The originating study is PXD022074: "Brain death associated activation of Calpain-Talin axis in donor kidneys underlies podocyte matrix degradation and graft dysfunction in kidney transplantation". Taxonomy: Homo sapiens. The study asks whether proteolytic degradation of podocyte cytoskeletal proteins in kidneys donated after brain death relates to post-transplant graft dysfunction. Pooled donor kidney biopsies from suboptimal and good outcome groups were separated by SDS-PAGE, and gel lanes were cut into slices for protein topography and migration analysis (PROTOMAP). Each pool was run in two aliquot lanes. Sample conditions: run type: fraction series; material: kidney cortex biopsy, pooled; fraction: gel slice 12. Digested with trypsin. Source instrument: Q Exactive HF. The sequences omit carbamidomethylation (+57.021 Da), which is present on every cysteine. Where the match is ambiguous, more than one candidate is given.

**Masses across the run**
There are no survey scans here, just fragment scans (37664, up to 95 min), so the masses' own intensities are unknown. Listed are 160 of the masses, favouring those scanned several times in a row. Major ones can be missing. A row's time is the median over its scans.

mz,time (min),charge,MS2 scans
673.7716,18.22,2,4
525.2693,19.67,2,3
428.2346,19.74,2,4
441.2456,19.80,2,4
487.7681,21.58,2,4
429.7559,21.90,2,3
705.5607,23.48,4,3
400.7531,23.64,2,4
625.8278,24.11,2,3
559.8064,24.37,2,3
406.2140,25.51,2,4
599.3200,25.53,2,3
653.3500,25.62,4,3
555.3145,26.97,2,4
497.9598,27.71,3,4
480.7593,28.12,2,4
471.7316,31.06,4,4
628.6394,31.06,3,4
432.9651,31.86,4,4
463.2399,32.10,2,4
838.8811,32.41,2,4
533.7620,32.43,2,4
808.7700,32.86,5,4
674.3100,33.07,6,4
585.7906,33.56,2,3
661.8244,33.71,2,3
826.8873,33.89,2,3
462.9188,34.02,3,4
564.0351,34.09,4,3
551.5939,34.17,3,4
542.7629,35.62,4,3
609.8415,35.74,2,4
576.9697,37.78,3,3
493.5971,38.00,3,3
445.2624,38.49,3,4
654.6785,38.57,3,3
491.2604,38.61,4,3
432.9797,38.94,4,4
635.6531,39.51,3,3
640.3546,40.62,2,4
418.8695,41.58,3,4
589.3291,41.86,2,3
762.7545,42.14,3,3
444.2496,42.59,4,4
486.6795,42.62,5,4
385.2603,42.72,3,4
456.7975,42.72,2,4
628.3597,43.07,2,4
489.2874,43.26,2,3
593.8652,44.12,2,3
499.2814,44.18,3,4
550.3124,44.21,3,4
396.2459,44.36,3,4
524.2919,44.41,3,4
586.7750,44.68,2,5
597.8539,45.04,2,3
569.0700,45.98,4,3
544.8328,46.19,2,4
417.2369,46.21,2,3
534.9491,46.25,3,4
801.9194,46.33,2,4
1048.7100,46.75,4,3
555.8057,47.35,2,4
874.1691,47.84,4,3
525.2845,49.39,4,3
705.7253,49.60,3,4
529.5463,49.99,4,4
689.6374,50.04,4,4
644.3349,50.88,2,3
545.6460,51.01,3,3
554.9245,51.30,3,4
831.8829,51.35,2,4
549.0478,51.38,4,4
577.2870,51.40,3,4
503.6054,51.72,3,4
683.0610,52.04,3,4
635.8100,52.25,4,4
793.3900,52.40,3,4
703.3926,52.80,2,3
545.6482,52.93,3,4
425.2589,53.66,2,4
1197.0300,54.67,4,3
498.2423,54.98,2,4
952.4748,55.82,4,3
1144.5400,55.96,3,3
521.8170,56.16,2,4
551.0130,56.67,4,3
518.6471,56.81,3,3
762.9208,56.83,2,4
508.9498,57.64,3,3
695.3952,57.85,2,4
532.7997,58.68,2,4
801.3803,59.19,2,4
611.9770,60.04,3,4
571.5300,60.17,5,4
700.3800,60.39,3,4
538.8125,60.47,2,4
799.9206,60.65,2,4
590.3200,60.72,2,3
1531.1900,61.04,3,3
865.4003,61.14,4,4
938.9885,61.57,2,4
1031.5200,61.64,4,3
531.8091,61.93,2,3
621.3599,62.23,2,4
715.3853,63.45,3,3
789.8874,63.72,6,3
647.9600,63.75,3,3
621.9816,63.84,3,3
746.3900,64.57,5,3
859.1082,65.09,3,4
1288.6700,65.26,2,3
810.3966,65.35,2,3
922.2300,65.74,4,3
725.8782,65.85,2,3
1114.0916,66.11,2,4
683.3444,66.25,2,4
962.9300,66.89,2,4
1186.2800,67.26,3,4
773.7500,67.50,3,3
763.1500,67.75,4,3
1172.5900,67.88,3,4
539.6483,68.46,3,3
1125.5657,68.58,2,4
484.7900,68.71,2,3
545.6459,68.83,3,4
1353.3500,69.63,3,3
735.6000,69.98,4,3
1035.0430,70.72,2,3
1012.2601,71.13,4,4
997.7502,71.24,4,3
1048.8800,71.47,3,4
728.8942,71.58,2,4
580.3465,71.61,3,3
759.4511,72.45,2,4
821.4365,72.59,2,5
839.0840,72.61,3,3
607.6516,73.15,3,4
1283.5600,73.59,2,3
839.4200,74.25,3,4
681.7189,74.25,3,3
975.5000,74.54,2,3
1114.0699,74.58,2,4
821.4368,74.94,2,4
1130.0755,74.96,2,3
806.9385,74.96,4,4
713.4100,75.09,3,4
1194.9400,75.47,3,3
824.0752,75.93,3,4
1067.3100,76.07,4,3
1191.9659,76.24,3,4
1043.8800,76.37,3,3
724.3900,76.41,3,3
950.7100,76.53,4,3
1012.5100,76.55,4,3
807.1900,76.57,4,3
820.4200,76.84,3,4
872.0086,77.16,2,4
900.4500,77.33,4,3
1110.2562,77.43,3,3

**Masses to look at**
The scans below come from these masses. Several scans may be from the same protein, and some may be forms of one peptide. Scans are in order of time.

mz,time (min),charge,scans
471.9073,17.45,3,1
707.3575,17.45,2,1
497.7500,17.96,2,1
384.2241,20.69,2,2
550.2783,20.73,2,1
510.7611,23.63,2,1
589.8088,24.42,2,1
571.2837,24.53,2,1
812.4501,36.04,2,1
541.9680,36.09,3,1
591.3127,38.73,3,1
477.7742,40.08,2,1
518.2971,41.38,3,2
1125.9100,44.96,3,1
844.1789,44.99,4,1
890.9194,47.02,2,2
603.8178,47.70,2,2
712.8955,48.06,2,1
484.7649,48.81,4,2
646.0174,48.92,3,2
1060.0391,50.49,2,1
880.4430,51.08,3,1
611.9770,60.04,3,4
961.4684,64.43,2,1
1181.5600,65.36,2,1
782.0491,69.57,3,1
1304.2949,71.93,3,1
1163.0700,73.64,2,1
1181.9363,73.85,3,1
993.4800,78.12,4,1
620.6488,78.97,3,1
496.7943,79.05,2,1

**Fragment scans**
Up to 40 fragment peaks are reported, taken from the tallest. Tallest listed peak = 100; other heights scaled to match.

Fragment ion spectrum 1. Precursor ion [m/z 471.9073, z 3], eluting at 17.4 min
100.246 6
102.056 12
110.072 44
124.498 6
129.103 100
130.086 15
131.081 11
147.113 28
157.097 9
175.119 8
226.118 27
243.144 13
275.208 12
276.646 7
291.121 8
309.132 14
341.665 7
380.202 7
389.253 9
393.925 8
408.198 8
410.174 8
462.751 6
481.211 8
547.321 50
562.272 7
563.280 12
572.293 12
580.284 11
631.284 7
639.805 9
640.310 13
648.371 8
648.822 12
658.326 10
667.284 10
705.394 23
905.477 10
Matched peaks: a2 129.10, y5 547.32, immonium H 110.07, y1 147.11, y7 705.39, y1-NH3 130.09, int(GNH) 309.13, a3 243.14, y11-H2O 2+ 563.28, y11 2+ 572.29, immonium E 102.06, y13-H2O 2+ 648.82, y2 275.21, b6 580.28, y9 905.48, b2 157.10, y3 389.25, y6 648.37, b4 408.20, b6-H2O 562.27, a4 380.20
Possible peptides:
- VGNHTAEGTGTNKK - secure, 99%

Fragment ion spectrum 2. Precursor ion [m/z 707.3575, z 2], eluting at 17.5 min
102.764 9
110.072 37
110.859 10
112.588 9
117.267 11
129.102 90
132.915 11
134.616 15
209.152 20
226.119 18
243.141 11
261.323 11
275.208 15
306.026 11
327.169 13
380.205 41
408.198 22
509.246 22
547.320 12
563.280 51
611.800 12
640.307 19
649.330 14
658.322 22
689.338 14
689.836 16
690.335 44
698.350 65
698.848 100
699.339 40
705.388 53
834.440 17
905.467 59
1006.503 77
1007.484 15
The same neutral mass as scan 1, in a different charge state and at about the same time. Shared peaks include scan 1's b4, y2, y5, y7 and y9.
Matched peaks: precursor-NH3 2+ 698.85, a2 129.10, precursor-H2O 2+ 698.35, y9 905.47, y7 705.39, y11-H2O 2+ 563.28, a4 380.21, immonium H 110.07, b5 509.25, b4 408.20, y2 275.21, y5 547.32
Possible peptides:
- VGNHTAEGTGTNKK - probable, 90%

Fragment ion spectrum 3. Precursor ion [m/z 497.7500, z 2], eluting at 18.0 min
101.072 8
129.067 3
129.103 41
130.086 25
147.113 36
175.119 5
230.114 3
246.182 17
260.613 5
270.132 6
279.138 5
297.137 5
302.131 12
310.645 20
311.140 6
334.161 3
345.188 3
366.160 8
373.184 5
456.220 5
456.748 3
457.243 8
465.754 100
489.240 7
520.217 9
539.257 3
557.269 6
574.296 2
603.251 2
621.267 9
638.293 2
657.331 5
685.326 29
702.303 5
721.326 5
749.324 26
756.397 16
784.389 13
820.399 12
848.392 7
Matched peaks: precursor-CH4SO 2+ 465.75, y1-H2O 129.10, y1 147.11, b6-CH4SO 685.33, b6 749.32, y1-NH3 130.09, y2 246.18, a7 820.40, b5-H2O 2+ 302.13, b4 520.22, b5 621.27, immonium Q 101.07, b6-H2O 2+ 366.16, precursor-NH3 2+ 489.24, b7 848.39, b5-CH4SO 557.27, b5 2+ 311.14, b3 373.18, b4-CH4SO 456.22, a6 721.33, b4 2+ 260.61, a3 345.19, b5-H2O 603.25
Possible peptides:
- RSEM(ox)TQVK - probable, 90%

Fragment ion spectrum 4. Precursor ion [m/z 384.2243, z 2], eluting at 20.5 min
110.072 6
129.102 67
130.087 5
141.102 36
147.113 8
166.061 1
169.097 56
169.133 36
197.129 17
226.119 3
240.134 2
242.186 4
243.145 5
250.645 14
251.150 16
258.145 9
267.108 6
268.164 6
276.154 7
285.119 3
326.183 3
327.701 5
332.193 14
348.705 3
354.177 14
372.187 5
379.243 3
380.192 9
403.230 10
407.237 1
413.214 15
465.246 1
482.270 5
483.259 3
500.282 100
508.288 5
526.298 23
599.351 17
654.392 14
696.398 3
Matched peaks: y5 500.28, y1-H2O 129.10, b2 169.10, int(PV-CO) 169.13, a2 141.10, y6 599.35, int(PV) 197.13, y3 332.19, y5 2+ 250.65, int(PAGQ) 354.18, y4 403.23, y2-NH3 258.15, y1 147.11, b3 268.16, y1-NH3 130.09, y7 696.40, y5-NH3 483.26, int(PAG) 226.12, y7 2+ 348.71
Possible peptides:
- APVPAGQK - secure, 99%

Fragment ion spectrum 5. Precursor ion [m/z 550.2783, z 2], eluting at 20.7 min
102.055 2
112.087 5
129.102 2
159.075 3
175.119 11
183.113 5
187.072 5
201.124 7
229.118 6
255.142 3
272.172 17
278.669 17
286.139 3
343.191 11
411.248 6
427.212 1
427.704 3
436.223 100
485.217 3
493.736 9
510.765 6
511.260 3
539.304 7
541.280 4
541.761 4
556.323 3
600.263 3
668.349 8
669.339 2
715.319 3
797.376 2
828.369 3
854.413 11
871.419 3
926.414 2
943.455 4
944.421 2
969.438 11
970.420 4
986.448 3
Matched peaks: y7 2+ 436.22, y4 2+ 278.67, y2 272.17, y5 2+ 343.19, y7-NH3 854.41, y8-NH3 969.44, y1 175.12, y8 2+ 493.74, y5-NH3 668.35, y4-NH3 539.30, a2 201.12, b2 229.12, y3-NH3 411.25, int(GE) 187.07, immonium R-NH3 112.09, precursor-NH3 2+ 541.76, b3 286.14, int(GE-CO) 159.08, int(EQRP) 511.26, y2-NH3 255.14, immonium E 102.06
Possible peptides:
- LDGEEQRPR - secure, 99%

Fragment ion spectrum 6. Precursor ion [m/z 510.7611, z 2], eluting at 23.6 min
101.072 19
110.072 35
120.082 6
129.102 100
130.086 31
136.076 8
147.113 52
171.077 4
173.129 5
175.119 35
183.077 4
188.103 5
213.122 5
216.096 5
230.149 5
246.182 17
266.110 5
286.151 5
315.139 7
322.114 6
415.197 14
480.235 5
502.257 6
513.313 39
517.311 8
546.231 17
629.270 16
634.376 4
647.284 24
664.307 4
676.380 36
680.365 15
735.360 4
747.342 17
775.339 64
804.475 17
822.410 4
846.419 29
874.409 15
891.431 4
Against scan 3, this peptide measures about 26.02 Da heavier. Recurring here: that scan's y1 and y2. Moved by the same mass: that scan's b4 to 546.23, b5 to 647.28, b6 to 775.34, b7 to 874.41.
Matched peaks: y1-H2O 129.10, b6 775.34, y1 147.11, y1-NH3 130.09, a7 846.42, b5 647.28, immonium Q 101.07, a6 747.34, y2 246.18, b4 546.23, b5-H2O 629.27, b7 874.41, b3 415.20, b5-H2O 2+ 315.14, precursor-NH3 2+ 502.26, b2 286.15, y7 822.41, y6 735.36
Possible peptides:
- (ac)-RSEMTQVK - probable, 85%

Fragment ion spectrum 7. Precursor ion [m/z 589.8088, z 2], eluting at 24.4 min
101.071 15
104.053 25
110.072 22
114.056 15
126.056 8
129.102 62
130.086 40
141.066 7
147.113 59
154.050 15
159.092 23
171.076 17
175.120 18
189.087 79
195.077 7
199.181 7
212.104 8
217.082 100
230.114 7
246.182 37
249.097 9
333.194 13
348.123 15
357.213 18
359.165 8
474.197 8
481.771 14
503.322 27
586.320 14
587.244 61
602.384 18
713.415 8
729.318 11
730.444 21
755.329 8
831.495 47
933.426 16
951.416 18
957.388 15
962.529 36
Matched peaks: b2 217.08, a2 189.09, y1-H2O 129.10, y1 147.11, y7 831.50, y1-NH3 130.09, y2 246.18, y8 962.53, y4 503.32, immonium M 104.05, y6 730.44, y5 602.38, y3-H2O 357.21, b8 933.43, immonium Q 101.07, b3 348.12, y8 2+ 481.77, y6-NH3 713.42, int(TQ-H2O) 212.10, int(TQ) 230.11
Possible peptides:
- SEMTQVKEVK - secure, 99%

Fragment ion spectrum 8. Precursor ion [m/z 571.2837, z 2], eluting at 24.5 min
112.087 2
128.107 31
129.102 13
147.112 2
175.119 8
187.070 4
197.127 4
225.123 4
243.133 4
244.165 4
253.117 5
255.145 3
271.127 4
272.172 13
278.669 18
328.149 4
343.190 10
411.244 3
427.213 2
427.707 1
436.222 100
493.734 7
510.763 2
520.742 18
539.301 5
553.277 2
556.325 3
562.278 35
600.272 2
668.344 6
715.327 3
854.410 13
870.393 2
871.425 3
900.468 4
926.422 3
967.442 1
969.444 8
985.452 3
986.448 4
Against scan 5, this peptide measures about 42.01 Da heavier. The peaks in common include scan 5's y1, y2, y4 2+, y5 2+, y7 2+ and y8 2+. Shifted by that mass: that scan's b2 to 271.13, b3 to 328.15.
Matched peaks: y7 2+ 436.22, precursor-H2O 2+ 562.28, a1 128.11, y4 2+ 278.67, y2 272.17, y7-NH3 854.41, y5 2+ 343.19, y8-NH3 969.44, y1 175.12, y8 2+ 493.73, y5-NH3 668.34, b2-H2O 253.12, y4-NH3 539.30, b2 271.13, y8 986.45, a2 243.13, int(GE) 187.07, b3 328.15, y7 871.43, y3-NH3 411.24, y4 556.33, y2-NH3 255.15, y7-H2O 2+ 427.21, immonium R-NH3 112.09, b7 870.39, b8 967.44, y7-NH3 2+ 427.71
Possible peptides:
- (ac)-LDGEEQRPR - probable, 90%

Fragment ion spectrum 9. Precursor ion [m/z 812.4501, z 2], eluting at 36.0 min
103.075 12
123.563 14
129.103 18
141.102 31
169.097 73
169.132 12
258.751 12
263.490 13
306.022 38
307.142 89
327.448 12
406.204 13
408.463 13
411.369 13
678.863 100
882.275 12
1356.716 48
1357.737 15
Relative to scan 4, this peptide measures about 856.45 Da heavier. Recurring here: that scan's b2. Shifted by that mass, divided by the ion's charge: scan 4's y5 to 1356.72 (y12 here), y5 2+ to 678.86 (y12 2+ here).
Matched peaks: y12 2+ 678.86, y2 307.14, b2 169.10, y12 1356.72, a2 141.10, y3 406.20
Possible peptides:
- APVPAGQKELNIVCK - probable, 90%

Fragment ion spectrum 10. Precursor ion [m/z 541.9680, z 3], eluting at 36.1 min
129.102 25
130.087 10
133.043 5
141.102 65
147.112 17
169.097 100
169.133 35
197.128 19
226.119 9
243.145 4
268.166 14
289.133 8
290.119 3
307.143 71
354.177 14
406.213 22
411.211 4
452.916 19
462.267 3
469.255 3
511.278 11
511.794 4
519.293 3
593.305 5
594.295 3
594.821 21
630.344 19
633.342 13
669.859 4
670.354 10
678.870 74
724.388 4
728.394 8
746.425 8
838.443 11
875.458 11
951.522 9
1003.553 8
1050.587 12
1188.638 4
The same neutral mass as scan 9, at another charge and at about the same time. Shared peaks include that scan's b2, y2, y3 and y12 2+.
Matched peaks: b2 169.10, y12 2+ 678.87, y2 307.14, a2 141.10, int(PV-CO) 169.13, y1-H2O 129.10, y3 406.21, y10 2+ 594.82, y12 3+ 452.92, y11 2+ 630.34, int(PV) 197.13, y1 147.11, int(PAGQ) 354.18, b3 268.17, y5 633.34, y7 875.46, y1-NH3 130.09, y12-NH3 2+ 670.35, int(PAG) 226.12, y6 746.43, y2-H2O 289.13, y8 1003.55, y13 2+ 728.39, immonium C(cam) 133.04, y12-H2O 2+ 669.86, y10 1188.64, y4 519.29, y2-NH3 290.12
Possible peptides:
- APVPAGQKELNIVCK - secure, 99%

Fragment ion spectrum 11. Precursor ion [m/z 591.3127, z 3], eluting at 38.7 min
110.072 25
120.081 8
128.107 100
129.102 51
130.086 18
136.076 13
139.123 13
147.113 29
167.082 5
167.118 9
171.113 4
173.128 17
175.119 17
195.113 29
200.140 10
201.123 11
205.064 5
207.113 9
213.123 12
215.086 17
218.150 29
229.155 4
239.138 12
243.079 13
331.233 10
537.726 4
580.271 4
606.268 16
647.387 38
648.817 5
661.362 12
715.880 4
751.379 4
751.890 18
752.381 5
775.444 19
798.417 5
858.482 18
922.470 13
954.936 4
Matched peaks: a1 128.11, y1-H2O 129.10, b2-H2O 195.11, y2 218.15, y1 147.11, immonium H 110.07, y1-NH3 130.09, b5 606.27, immonium Y 136.08, b2 213.12, y2-NH3 201.12, y3 331.23, y2-H2O 200.14, y12 2+ 715.88
Possible peptides:
- (ac)-LGETYKDHENIVIAK - outside chance, 35%

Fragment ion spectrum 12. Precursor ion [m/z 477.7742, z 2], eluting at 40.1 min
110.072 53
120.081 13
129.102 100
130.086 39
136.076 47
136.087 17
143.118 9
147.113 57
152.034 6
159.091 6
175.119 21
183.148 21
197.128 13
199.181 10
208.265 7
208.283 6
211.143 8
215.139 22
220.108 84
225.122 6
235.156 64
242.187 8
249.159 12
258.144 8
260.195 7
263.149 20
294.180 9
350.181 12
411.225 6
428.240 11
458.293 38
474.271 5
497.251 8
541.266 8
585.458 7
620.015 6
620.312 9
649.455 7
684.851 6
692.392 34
Matched peaks: y1-H2O 129.10, a2 235.16, y1 147.11, immonium H 110.07, y1-NH3 130.09, y4 458.29, y6 692.39, int(TL) 215.14, b2 263.15, int(TL-H2O) 197.13, immonium F 120.08, b3 350.18, y5-H2O 2+ 294.18, y2-H2O 242.19, b4 497.25, y2 260.20
Possible peptides:
- (+26)-VHSFPTLK - favoured, 80%

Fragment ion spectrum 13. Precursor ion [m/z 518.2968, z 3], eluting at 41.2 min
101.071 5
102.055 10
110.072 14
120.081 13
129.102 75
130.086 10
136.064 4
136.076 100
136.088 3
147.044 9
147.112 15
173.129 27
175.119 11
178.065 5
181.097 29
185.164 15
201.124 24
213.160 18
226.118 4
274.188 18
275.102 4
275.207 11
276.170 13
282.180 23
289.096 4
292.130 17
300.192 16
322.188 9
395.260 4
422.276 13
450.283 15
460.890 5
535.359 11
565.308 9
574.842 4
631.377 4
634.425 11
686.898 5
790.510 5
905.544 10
Matched peaks: immonium Y 136.08, y1-H2O 129.10, b2 292.13, y1 147.11, y3 422.28, immonium F 120.08, y2 275.21, y4 535.36, y5 634.43, y8 905.54, y1-NH3 130.09, immonium Q 101.07, y12-NH3 2+ 686.90, y7 790.51, y11 2+ 631.38, y10 2+ 574.84, b2-NH3 275.10
Possible peptides:
- YQLDKDGVVLFKK - secure, 99%

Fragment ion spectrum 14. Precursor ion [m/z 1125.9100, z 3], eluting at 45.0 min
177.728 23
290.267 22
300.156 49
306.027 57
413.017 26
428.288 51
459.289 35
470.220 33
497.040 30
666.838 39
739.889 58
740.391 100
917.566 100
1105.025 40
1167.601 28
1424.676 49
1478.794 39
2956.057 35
Matched peaks: y13 2+ 13C 740.39, y8 917.57, y13 2+ 739.89, y4 428.29, b3 300.16, y13 1478.79, y8 2+ 459.29, b11 1167.60
Possible peptides:
- IGELN(deam)PEDKVAPTVETSDPYADDPVRHPALK via the M+1 peak - uncertain, 40%
- IGELNPEDKVAPTVETSDPYADDPVRHPALK via the M+2 peak - outside chance, 20%

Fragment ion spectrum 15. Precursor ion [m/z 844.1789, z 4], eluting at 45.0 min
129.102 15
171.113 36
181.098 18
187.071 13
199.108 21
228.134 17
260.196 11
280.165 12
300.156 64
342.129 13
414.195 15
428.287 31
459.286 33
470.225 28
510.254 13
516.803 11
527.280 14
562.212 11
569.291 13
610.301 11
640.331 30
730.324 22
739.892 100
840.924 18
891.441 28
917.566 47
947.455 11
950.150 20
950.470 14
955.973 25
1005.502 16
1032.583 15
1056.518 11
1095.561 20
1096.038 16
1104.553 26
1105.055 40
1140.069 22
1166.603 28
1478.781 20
Matched peaks: y13 2+ 739.89, b3 300.16, y8 917.57, b21-H2O 2+ 1105.06, b2 171.11, y8 2+ 459.29, y4 428.29, int(PEDKVA) 640.33, y16 2+ 891.44, b11 1166.60, int(PEDK) 470.23, y20 2+ 1104.55, y17 2+ 955.97, y21 2+ 1140.07, int(PT) 199.11, b10 1095.56, y13 1478.78, y15 2+ 840.92, int(PT-H2O) 181.10, int(LN) 228.13, y20-NH3 2+ 1096.04, y18 2+ 1005.50, y1-H2O 129.10, int(GELN) 414.20, y9 1032.58, b5 527.28, int(PEDKV) 569.29, b5-NH3 510.25, int(GE) 187.07, int(PED) 342.13, int(PYADD) 562.21, y9 2+ 516.80, y17-NH3 2+ 947.46, y2 260.20
Possible peptides:
- IGELNPEDKVAPTVETSDPYADDPVRHPALK - probable, 90%

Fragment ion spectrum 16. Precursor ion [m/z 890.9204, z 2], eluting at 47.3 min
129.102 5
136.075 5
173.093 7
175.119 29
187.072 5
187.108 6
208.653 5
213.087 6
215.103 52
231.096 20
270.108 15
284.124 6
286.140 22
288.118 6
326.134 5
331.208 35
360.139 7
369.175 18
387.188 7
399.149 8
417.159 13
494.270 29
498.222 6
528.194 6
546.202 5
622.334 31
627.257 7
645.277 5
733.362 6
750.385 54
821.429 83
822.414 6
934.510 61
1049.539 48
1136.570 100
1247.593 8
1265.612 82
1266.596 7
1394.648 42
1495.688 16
Matched peaks: y10 1136.57, y7 821.43, y11 1265.61, y8 934.51, y6 750.39, b2 215.10, y9 1049.54, y12 1394.65, y3 331.21, y5 622.33, y1 175.12, y4 494.27, b3 286.14, int(TE) 231.10, b4-H2O 369.18, y13 1495.69, int(DAT-H2O) 270.11, int(DATE) 417.16, y11-H2O 1247.59, b4 387.19, b6-H2O 627.26, int(AT) 173.09, int(TEE) 360.14, int(TE-H2O) 213.09, b5-H2O 498.22, y6-NH3 733.36, int(DAT) 288.12, a2 187.11, int(DA) 187.07, b6 645.28, immonium Y 136.08
Possible peptides:
- VDATEESDLAQQYGVR - secure, 99%

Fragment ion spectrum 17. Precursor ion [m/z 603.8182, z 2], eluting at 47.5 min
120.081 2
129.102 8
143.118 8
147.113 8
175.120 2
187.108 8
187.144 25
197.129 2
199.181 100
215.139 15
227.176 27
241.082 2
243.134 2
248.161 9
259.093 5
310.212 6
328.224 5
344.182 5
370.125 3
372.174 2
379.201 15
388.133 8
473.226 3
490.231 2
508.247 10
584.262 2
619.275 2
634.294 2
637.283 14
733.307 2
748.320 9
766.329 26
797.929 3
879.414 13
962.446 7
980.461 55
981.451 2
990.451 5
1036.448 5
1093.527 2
Matched peaks: a2 199.18, y8 980.46, b2 227.18, y6 766.33, int(IT-CO) 187.14, int(IT) 215.14, y3 379.20, y5 637.28, y7 879.41, y4 508.25, y2 248.16, y6-H2O 748.32, int(EEE) 388.13, y1-H2O 129.10, y1 147.11, y8-H2O 962.45, b3-H2O 310.21, b3 328.22, int(TLE) 344.18, int(EE) 259.09, int(TLEE) 473.23, int(EEE-H2O) 370.13, int(IT-H2O) 197.13, y4-H2O 490.23, int(EE-H2O) 241.08, int(LEE) 372.17, y5-H2O 619.28, int(LE) 243.13
Possible peptides:
- LITLEEEMTK - secure, 99%

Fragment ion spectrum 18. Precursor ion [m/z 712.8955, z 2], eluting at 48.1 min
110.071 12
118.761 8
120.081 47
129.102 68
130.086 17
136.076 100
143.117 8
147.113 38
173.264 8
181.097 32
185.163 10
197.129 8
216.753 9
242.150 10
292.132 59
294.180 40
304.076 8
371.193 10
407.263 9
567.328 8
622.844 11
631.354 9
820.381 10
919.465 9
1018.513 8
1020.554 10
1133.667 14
Compared with scan 13, the neutral mass is about 128.09 Da lighter. The peaks in common include scan 13's b2 and y1. Moved by the same mass, divided by the ion's charge: scan 13's y3 to 294.18 (y2 here), y4 to 407.26 (y3 here), y11 2+ to 567.33 (y10 2+ here).
Matched peaks: immonium Y 136.08, y1-H2O 129.10, b2 292.13, immonium F 120.08, y2 294.18, y1 147.11, y1-NH3 130.09, y10 1133.67, y11-NH3 2+ 622.84, b7 820.38, y9 1020.55, int(QL) 242.15, int(DGVV) 371.19, y3 407.26, b8 919.47, y11 2+ 631.35, y10 2+ 567.33, b9 1018.51
Possible peptides:
- YQLDKDGVVLFK - secure, 99%

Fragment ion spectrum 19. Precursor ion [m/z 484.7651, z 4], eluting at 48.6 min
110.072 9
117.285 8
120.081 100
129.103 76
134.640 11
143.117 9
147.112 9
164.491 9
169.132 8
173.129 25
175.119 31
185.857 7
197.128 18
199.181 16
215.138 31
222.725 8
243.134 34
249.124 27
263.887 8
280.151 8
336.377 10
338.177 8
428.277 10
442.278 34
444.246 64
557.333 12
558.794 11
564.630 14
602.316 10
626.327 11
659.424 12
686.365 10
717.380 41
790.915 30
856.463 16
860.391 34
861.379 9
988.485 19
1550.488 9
Matched peaks: immonium F 120.08, y12 2+ 717.38, y7 860.39, y4 442.28, y1 175.12, y13 2+ 790.92, y8 988.49, a2 199.18, y9 2+ 558.79
Possible peptides:
- ILEFFGLKKEECPAVR - secure, 98%

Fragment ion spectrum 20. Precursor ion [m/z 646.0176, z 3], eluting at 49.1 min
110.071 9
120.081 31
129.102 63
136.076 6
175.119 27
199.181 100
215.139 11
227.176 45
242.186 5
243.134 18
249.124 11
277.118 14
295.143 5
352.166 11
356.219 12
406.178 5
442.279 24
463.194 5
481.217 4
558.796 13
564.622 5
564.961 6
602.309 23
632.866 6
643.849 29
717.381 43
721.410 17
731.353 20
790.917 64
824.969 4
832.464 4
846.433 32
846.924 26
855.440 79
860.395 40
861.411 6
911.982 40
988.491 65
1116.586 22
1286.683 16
The same neutral mass as scan 19, at another charge. Recurring here: that scan's y1, y4, y7, y8, y9 2+, y12 2+ and y13 2+.
Matched peaks: a2 199.18, y14 2+ 855.44, y8 988.49, y13 2+ 790.92, b2 227.18, y12 2+ 717.38, y15 2+ 911.98, y7 860.40, y14-H2O 2+ 846.43, immonium F 120.08, y11 2+ 643.85, y1 175.12, y14-NH3 2+ 846.92, y4 442.28, y5 602.31, y9 1116.59, y6 731.35, int(LE) 243.13, y11 1286.68, int(EF) 277.12, y9 2+ 558.80, b3 356.22, int(FFG) 352.17, int(LE-CO) 215.14, int(EF-CO) 249.12, int(FF) 295.14, int(LK) 242.19
Possible peptides:
- ILEFFGLKKEECPAVR - secure, 99%

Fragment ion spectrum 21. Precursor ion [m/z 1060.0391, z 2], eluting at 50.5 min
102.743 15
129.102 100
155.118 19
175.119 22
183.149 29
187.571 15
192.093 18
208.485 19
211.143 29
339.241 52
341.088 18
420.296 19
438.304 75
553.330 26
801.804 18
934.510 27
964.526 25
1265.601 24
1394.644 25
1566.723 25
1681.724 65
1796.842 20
Matched peaks: b4 438.30, b3 339.24, a2 183.15, b2 211.14, y8 934.51, b5 553.33, y14 1566.72, y12 1394.64, y11 1265.60, y1 175.12, b4-H2O 420.30
Possible peptides:
- (+26)-LAKVDATEESDLAQQYGVR - uncertain, 40%

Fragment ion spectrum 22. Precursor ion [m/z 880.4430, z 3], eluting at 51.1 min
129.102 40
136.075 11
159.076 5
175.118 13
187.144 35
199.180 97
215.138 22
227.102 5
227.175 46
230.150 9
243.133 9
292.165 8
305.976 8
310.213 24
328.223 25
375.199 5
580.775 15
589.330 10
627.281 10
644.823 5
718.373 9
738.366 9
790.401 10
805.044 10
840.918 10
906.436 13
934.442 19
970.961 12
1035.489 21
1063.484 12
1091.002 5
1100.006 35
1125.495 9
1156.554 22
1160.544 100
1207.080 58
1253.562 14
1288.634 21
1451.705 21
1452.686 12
Matched peaks: y10 1160.54, a2 199.18, y20 2+ 1207.08, b2 227.18, int(IT-CO) 187.14, y18 2+ 1100.01, b3 328.22, b3-H2O 310.21, y19 2+ 1156.55, int(IT) 215.14, y11 1288.63, y17 2+ 1035.49, y12 1451.71, y8 934.44, y10 2+ 580.78, y15 2+ 906.44, y1 175.12, y16 2+ 970.96, y9 1063.48, immonium Y 136.08, y14 2+ 840.92, y13 2+ 790.40, y5 589.33, int(TK) 230.15, y6 718.37, int(LE) 243.13, int(KY) 292.17, y18-H2O 2+ 1091.00, y3 375.20, y11 2+ 644.82, int(PE) 227.10
Possible peptides:
- LITLEEEMTKYKPESEELTAER - secure, 99%

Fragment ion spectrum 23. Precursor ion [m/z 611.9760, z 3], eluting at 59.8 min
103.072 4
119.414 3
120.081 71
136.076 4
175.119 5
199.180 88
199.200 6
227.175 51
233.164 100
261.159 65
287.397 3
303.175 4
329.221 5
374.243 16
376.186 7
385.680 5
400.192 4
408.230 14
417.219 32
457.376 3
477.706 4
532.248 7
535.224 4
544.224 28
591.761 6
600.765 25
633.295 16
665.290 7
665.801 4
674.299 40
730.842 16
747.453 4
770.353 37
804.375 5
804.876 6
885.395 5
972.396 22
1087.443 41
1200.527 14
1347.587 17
Matched peaks: int(LF-CO) 233.16, a2 199.18, immonium F 120.08, int(LF) 261.16, b2 227.18, y9 1087.44, y11 2+ 674.30, y6 770.35, y3 417.22, y9 2+ 544.22, y10 2+ 600.77, y11 1347.59, y12 2+ 730.84, y5 633.30, b3 374.24, int(FIF) 408.23, y10 1200.53, y11-H2O 2+ 665.29, int(FID) 376.19, y4 532.25, y13 2+ 13C 804.88, y10-H2O 2+ 591.76, y1 175.12, y13 2+ 804.38, y6 2+ 385.68, y8-H2O 2+ 477.71, y2 303.18, y9-H2O 2+ 535.22, y3-NH3 400.19
Possible peptides:
- ILFIFIDSDHTDNQR - secure, 99%

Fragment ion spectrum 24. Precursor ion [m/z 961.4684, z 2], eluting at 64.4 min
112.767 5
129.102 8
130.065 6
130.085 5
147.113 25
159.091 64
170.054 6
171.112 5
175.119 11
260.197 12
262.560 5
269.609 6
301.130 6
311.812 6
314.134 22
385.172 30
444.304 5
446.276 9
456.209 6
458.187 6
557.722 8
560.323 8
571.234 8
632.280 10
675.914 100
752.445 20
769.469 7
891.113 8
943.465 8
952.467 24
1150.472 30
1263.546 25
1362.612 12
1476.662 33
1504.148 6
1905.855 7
Matched peaks: -
Possible peptides: unidentified

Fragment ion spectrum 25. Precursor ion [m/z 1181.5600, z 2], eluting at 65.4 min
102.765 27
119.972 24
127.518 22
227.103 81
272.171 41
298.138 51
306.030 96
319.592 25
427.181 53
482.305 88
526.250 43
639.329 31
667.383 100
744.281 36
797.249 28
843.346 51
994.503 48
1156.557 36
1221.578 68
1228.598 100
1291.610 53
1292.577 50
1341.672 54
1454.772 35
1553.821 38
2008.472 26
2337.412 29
Matched peaks: y6 667.38, y4 482.31, y12-CH4SO 1341.67, int(PEAE) 427.18, b8 843.35, int(PEA) 298.14, y11 1292.58, int(PEAEV) 526.25, y2 272.17, y14-CH4SO 1553.82, b7 744.28, int(PEAEVL) 639.33
Possible peptides:
- AMDPEAEVLLAYEM(ox)N(deam)GQPLPR via the M+1 peak - probable, 85%

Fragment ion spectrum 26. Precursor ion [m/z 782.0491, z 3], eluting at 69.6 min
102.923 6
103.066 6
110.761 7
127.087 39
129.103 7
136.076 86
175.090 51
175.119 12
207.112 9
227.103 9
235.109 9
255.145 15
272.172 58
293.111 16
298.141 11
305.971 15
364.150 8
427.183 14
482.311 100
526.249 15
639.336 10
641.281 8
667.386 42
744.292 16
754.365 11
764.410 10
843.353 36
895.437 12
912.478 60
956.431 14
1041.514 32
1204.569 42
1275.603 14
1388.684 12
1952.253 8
Matched peaks: y4 482.31, immonium Y 136.08, y8 912.48, y2 272.17, a2 175.09, y10 1204.57, y6 667.39, b8 843.35, y9 1041.51, b7 744.29, int(YE) 293.11, int(PEAEV) 526.25, y2-NH3 255.15, int(PEAE) 427.18, b9 956.43, y11 1275.60, y12 1388.68, y8-NH3 895.44, y1 175.12, int(PEA) 298.14, int(PEAEVL) 639.34, y7-NH3 764.41, int(PE) 227.10, int(AY-CO) 207.11, int(AY) 235.11, int(AYE) 364.15
Possible peptides:
- AMDPEAEVLLAYEMNGQPLPR - secure, 99%

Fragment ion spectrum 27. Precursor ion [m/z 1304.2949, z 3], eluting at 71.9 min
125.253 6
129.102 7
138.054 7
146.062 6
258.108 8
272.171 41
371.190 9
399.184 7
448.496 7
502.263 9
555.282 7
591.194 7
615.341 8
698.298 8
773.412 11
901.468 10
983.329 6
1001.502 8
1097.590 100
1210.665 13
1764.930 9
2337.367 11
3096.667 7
Matched peaks: y10 1097.59, y2 272.17, y11 1210.67, y7 773.41, y8 901.47, y16 1764.93, y4 502.26, int(IQE) 371.19, y5 615.34, int(QE) 258.11, int(PSVD) 399.18
Possible peptides:
- DYKGFSPSVDWETVDFDSAPSIQELPVQSAITEPR - uncertain, 60%

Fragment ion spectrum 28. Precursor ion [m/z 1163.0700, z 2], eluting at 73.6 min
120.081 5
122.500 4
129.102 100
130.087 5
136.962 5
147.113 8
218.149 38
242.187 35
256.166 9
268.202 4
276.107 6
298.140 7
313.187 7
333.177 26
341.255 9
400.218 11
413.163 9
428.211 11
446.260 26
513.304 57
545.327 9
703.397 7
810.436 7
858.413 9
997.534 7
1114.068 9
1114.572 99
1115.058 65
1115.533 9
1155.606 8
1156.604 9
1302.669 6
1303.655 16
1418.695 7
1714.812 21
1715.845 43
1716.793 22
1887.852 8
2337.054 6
Matched peaks: -
Possible peptides: no reliable match

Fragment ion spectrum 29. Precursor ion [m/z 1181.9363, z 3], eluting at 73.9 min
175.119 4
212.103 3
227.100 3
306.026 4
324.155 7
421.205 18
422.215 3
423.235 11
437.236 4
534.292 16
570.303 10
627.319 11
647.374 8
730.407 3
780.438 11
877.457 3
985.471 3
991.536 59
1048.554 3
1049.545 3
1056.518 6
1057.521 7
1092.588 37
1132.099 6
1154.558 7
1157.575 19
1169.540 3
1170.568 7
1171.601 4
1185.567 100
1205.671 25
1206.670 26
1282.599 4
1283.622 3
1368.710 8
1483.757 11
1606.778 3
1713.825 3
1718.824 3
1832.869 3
Matched peaks: b10 1185.57, y8 991.54, y9 1092.59, y10 13C 1206.67, y10 1205.67, a10 1157.58, int(EPPP) 421.21, int(PPPEL) 534.29, y3 423.24, y6 780.44, b5 627.32, y4 570.30, int(PPPELL) 647.37, y11 1368.71, b9 13C 1057.52, int(EPP) 324.16, b9 1056.52, y1 175.12, b11 1282.60, int(PPEL) 437.24, y20-NH3 2+ 1171.60, y7-NH3 877.46, int(PN) 212.10, int(EP) 227.10, b8 985.47, b15 1718.82
Possible peptides:
- (ac)-VNSQRPFNAEPPPELLTENYITPNPIFFTR - outside chance, 35%

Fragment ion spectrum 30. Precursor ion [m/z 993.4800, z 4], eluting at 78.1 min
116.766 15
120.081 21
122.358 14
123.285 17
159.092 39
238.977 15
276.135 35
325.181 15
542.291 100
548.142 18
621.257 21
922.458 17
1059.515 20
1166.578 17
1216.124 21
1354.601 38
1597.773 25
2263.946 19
Matched peaks: y6 542.29, immonium W 159.09, b13 1354.60, y15 1597.77, b12 2+ 621.26, immonium F 120.08, y17 2+ 922.46
Possible peptides:
- EEVSSHTSPETGIWVTLGSEVFDVTEFVDLHPGGPSK via the M+1 peak - uncertain, 60%

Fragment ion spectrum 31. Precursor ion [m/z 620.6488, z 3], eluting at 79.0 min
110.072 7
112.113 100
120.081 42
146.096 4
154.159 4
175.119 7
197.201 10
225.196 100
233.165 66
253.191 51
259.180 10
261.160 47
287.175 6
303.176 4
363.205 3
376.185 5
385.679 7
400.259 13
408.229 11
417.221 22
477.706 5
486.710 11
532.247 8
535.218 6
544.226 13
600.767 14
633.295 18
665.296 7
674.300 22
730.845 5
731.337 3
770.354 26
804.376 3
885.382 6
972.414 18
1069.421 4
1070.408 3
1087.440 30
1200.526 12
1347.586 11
Compared with scan 23, the neutral mass is about 26.02 Da heavier. Shared peaks include scan 23's y9, y9 2+, y10, y10 2+, y11, y11 2+, y12 2+ and y13 2+. Shifted by that mass: that scan's b2 to 253.19, b3 to 400.26.
Matched peaks: a2 225.20, a1 112.11, int(LF-CO) 233.17, b2 253.19, int(LF) 261.16, immonium F 120.08, y9 1087.44, y6 770.35, y3 417.22, y11 2+ 674.30, y5 633.30, y8 972.41, y10 2+ 600.77, y9 2+ 544.23, b3 400.26, y10 1200.53, y8 2+ 486.71, int(FIF) 408.23, y11 1347.59, y4 532.25, y6 2+ 385.68, y11-H2O 2+ 665.30, y1 175.12, immonium H 110.07, y7 885.38, y9-H2O 2+ 535.22, int(FID) 376.19, y12 2+ 730.85, y8-H2O 2+ 477.71, y9-H2O 1069.42, y2 303.18, y9-NH3 1070.41, y13 2+ 804.38
Possible peptides:
- (+26)-ILFIFIDSDHTDNQR - probable, 85%

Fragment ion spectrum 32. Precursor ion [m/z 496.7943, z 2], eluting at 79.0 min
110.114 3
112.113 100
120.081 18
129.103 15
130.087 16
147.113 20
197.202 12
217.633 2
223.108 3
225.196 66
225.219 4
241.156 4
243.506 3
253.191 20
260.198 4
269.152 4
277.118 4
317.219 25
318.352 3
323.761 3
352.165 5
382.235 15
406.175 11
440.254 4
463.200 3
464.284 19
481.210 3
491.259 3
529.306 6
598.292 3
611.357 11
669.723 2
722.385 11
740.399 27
Matched peaks: a1 112.11, a2 225.20, y6 740.40, y3 317.22, y1 147.11, b2 253.19, y4 464.28, immonium F 120.08, y1-NH3 130.09, y1-H2O 129.10, b3 382.24, y5 611.36, y6-H2O 722.39, b4 529.31, int(FFG) 352.17, y2 260.20, int(EF) 277.12, int(EFFG) 481.21
Possible peptides:
- (+26)-ILEFFGLK - probable, 85%

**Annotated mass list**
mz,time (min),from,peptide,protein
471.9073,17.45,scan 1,VGNHTAEGTGTNKK,STAU1
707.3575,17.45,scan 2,VGNHTAEGTGTNKK,STAU1
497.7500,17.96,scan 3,RSEM(ox)TQVK,SUOX
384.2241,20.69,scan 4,APVPAGQK,SUOX
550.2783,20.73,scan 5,LDGEEQRPR,SUOX
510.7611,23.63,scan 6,(ac)-RSEMTQVK,SUOX
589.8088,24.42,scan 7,SEMTQVKEVK,SUOX
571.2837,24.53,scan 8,(ac)-LDGEEQRPR,SUOX
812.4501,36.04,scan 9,APVPAGQKELNIVCK,SUOX
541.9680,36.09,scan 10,APVPAGQKELNIVCK,SUOX
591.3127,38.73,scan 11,(ac)-LGETYKDHENIVIAK (only a guess),"P4HB, if the peptide is right"
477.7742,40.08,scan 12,(+26)-VHSFPTLK (uncertain),"P4HB, if the peptide is right"
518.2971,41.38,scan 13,YQLDKDGVVLFKK,P4HB
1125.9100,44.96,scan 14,IGELN(deam)PEDKVAPTVETSDPYADDPVRHPALK via the M+1 peak (only a guess),"SUOX, if the peptide is right"
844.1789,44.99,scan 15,IGELNPEDKVAPTVETSDPYADDPVRHPALK,SUOX
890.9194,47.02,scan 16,VDATEESDLAQQYGVR,P4HB
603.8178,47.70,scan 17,LITLEEEMTK,P4HB
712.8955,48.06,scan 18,YQLDKDGVVLFK,P4HB
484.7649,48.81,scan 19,ILEFFGLKKEECPAVR,P4HB
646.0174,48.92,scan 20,ILEFFGLKKEECPAVR,P4HB
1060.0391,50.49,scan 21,(+26)-LAKVDATEESDLAQQYGVR (only a guess),"P4HB, if the peptide is right"
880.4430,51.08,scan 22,LITLEEEMTKYKPESEELTAER,P4HB
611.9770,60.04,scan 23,ILFIFIDSDHTDNQR,P4HB
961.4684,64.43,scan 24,unknown,-
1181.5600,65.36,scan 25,AMDPEAEVLLAYEM(ox)N(deam)GQPLPR via the M+1 peak,SUOX
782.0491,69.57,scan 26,AMDPEAEVLLAYEMNGQPLPR,SUOX
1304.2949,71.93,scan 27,DYKGFSPSVDWETVDFDSAPSIQELPVQSAITEPR (uncertain),"SUOX, if the peptide is right"
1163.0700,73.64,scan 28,unknown,-
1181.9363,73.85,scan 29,(ac)-VNSQRPFNAEPPPELLTENYITPNPIFFTR (only a guess),"SUOX, if the peptide is right"
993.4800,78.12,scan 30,EEVSSHTSPETGIWVTLGSEVFDVTEFVDLHPGGPSK via the M+1 peak (uncertain),"SUOX, if the peptide is right"
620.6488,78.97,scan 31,(+26)-ILFIFIDSDHTDNQR,P4HB
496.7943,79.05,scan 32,(+26)-ILEFFGLK,P4HB

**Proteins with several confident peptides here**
- Scans 3, 4, 5, 6, 7, 8, 9, 10, 15, 25 and 26: 7 peptides of Sulfite oxidase, mitochondrial (SUOX, P51687). These scans cover residues 157-187, 269-279, 339-359, 475-483 and 495-509 of its 545 residues. Scans 14, 27, 29 and 30 may belong here too.
- Scans 13, 16, 17, 18, 19, 20, 22, 23, 31 and 32: 8 peptides of Protein disulfide-isomerase (P4HB, P07237). These scans cover residues 82-97, 196-208 and 286-338 of its 508 residues. Scans 11, 12 and 21 may belong here too.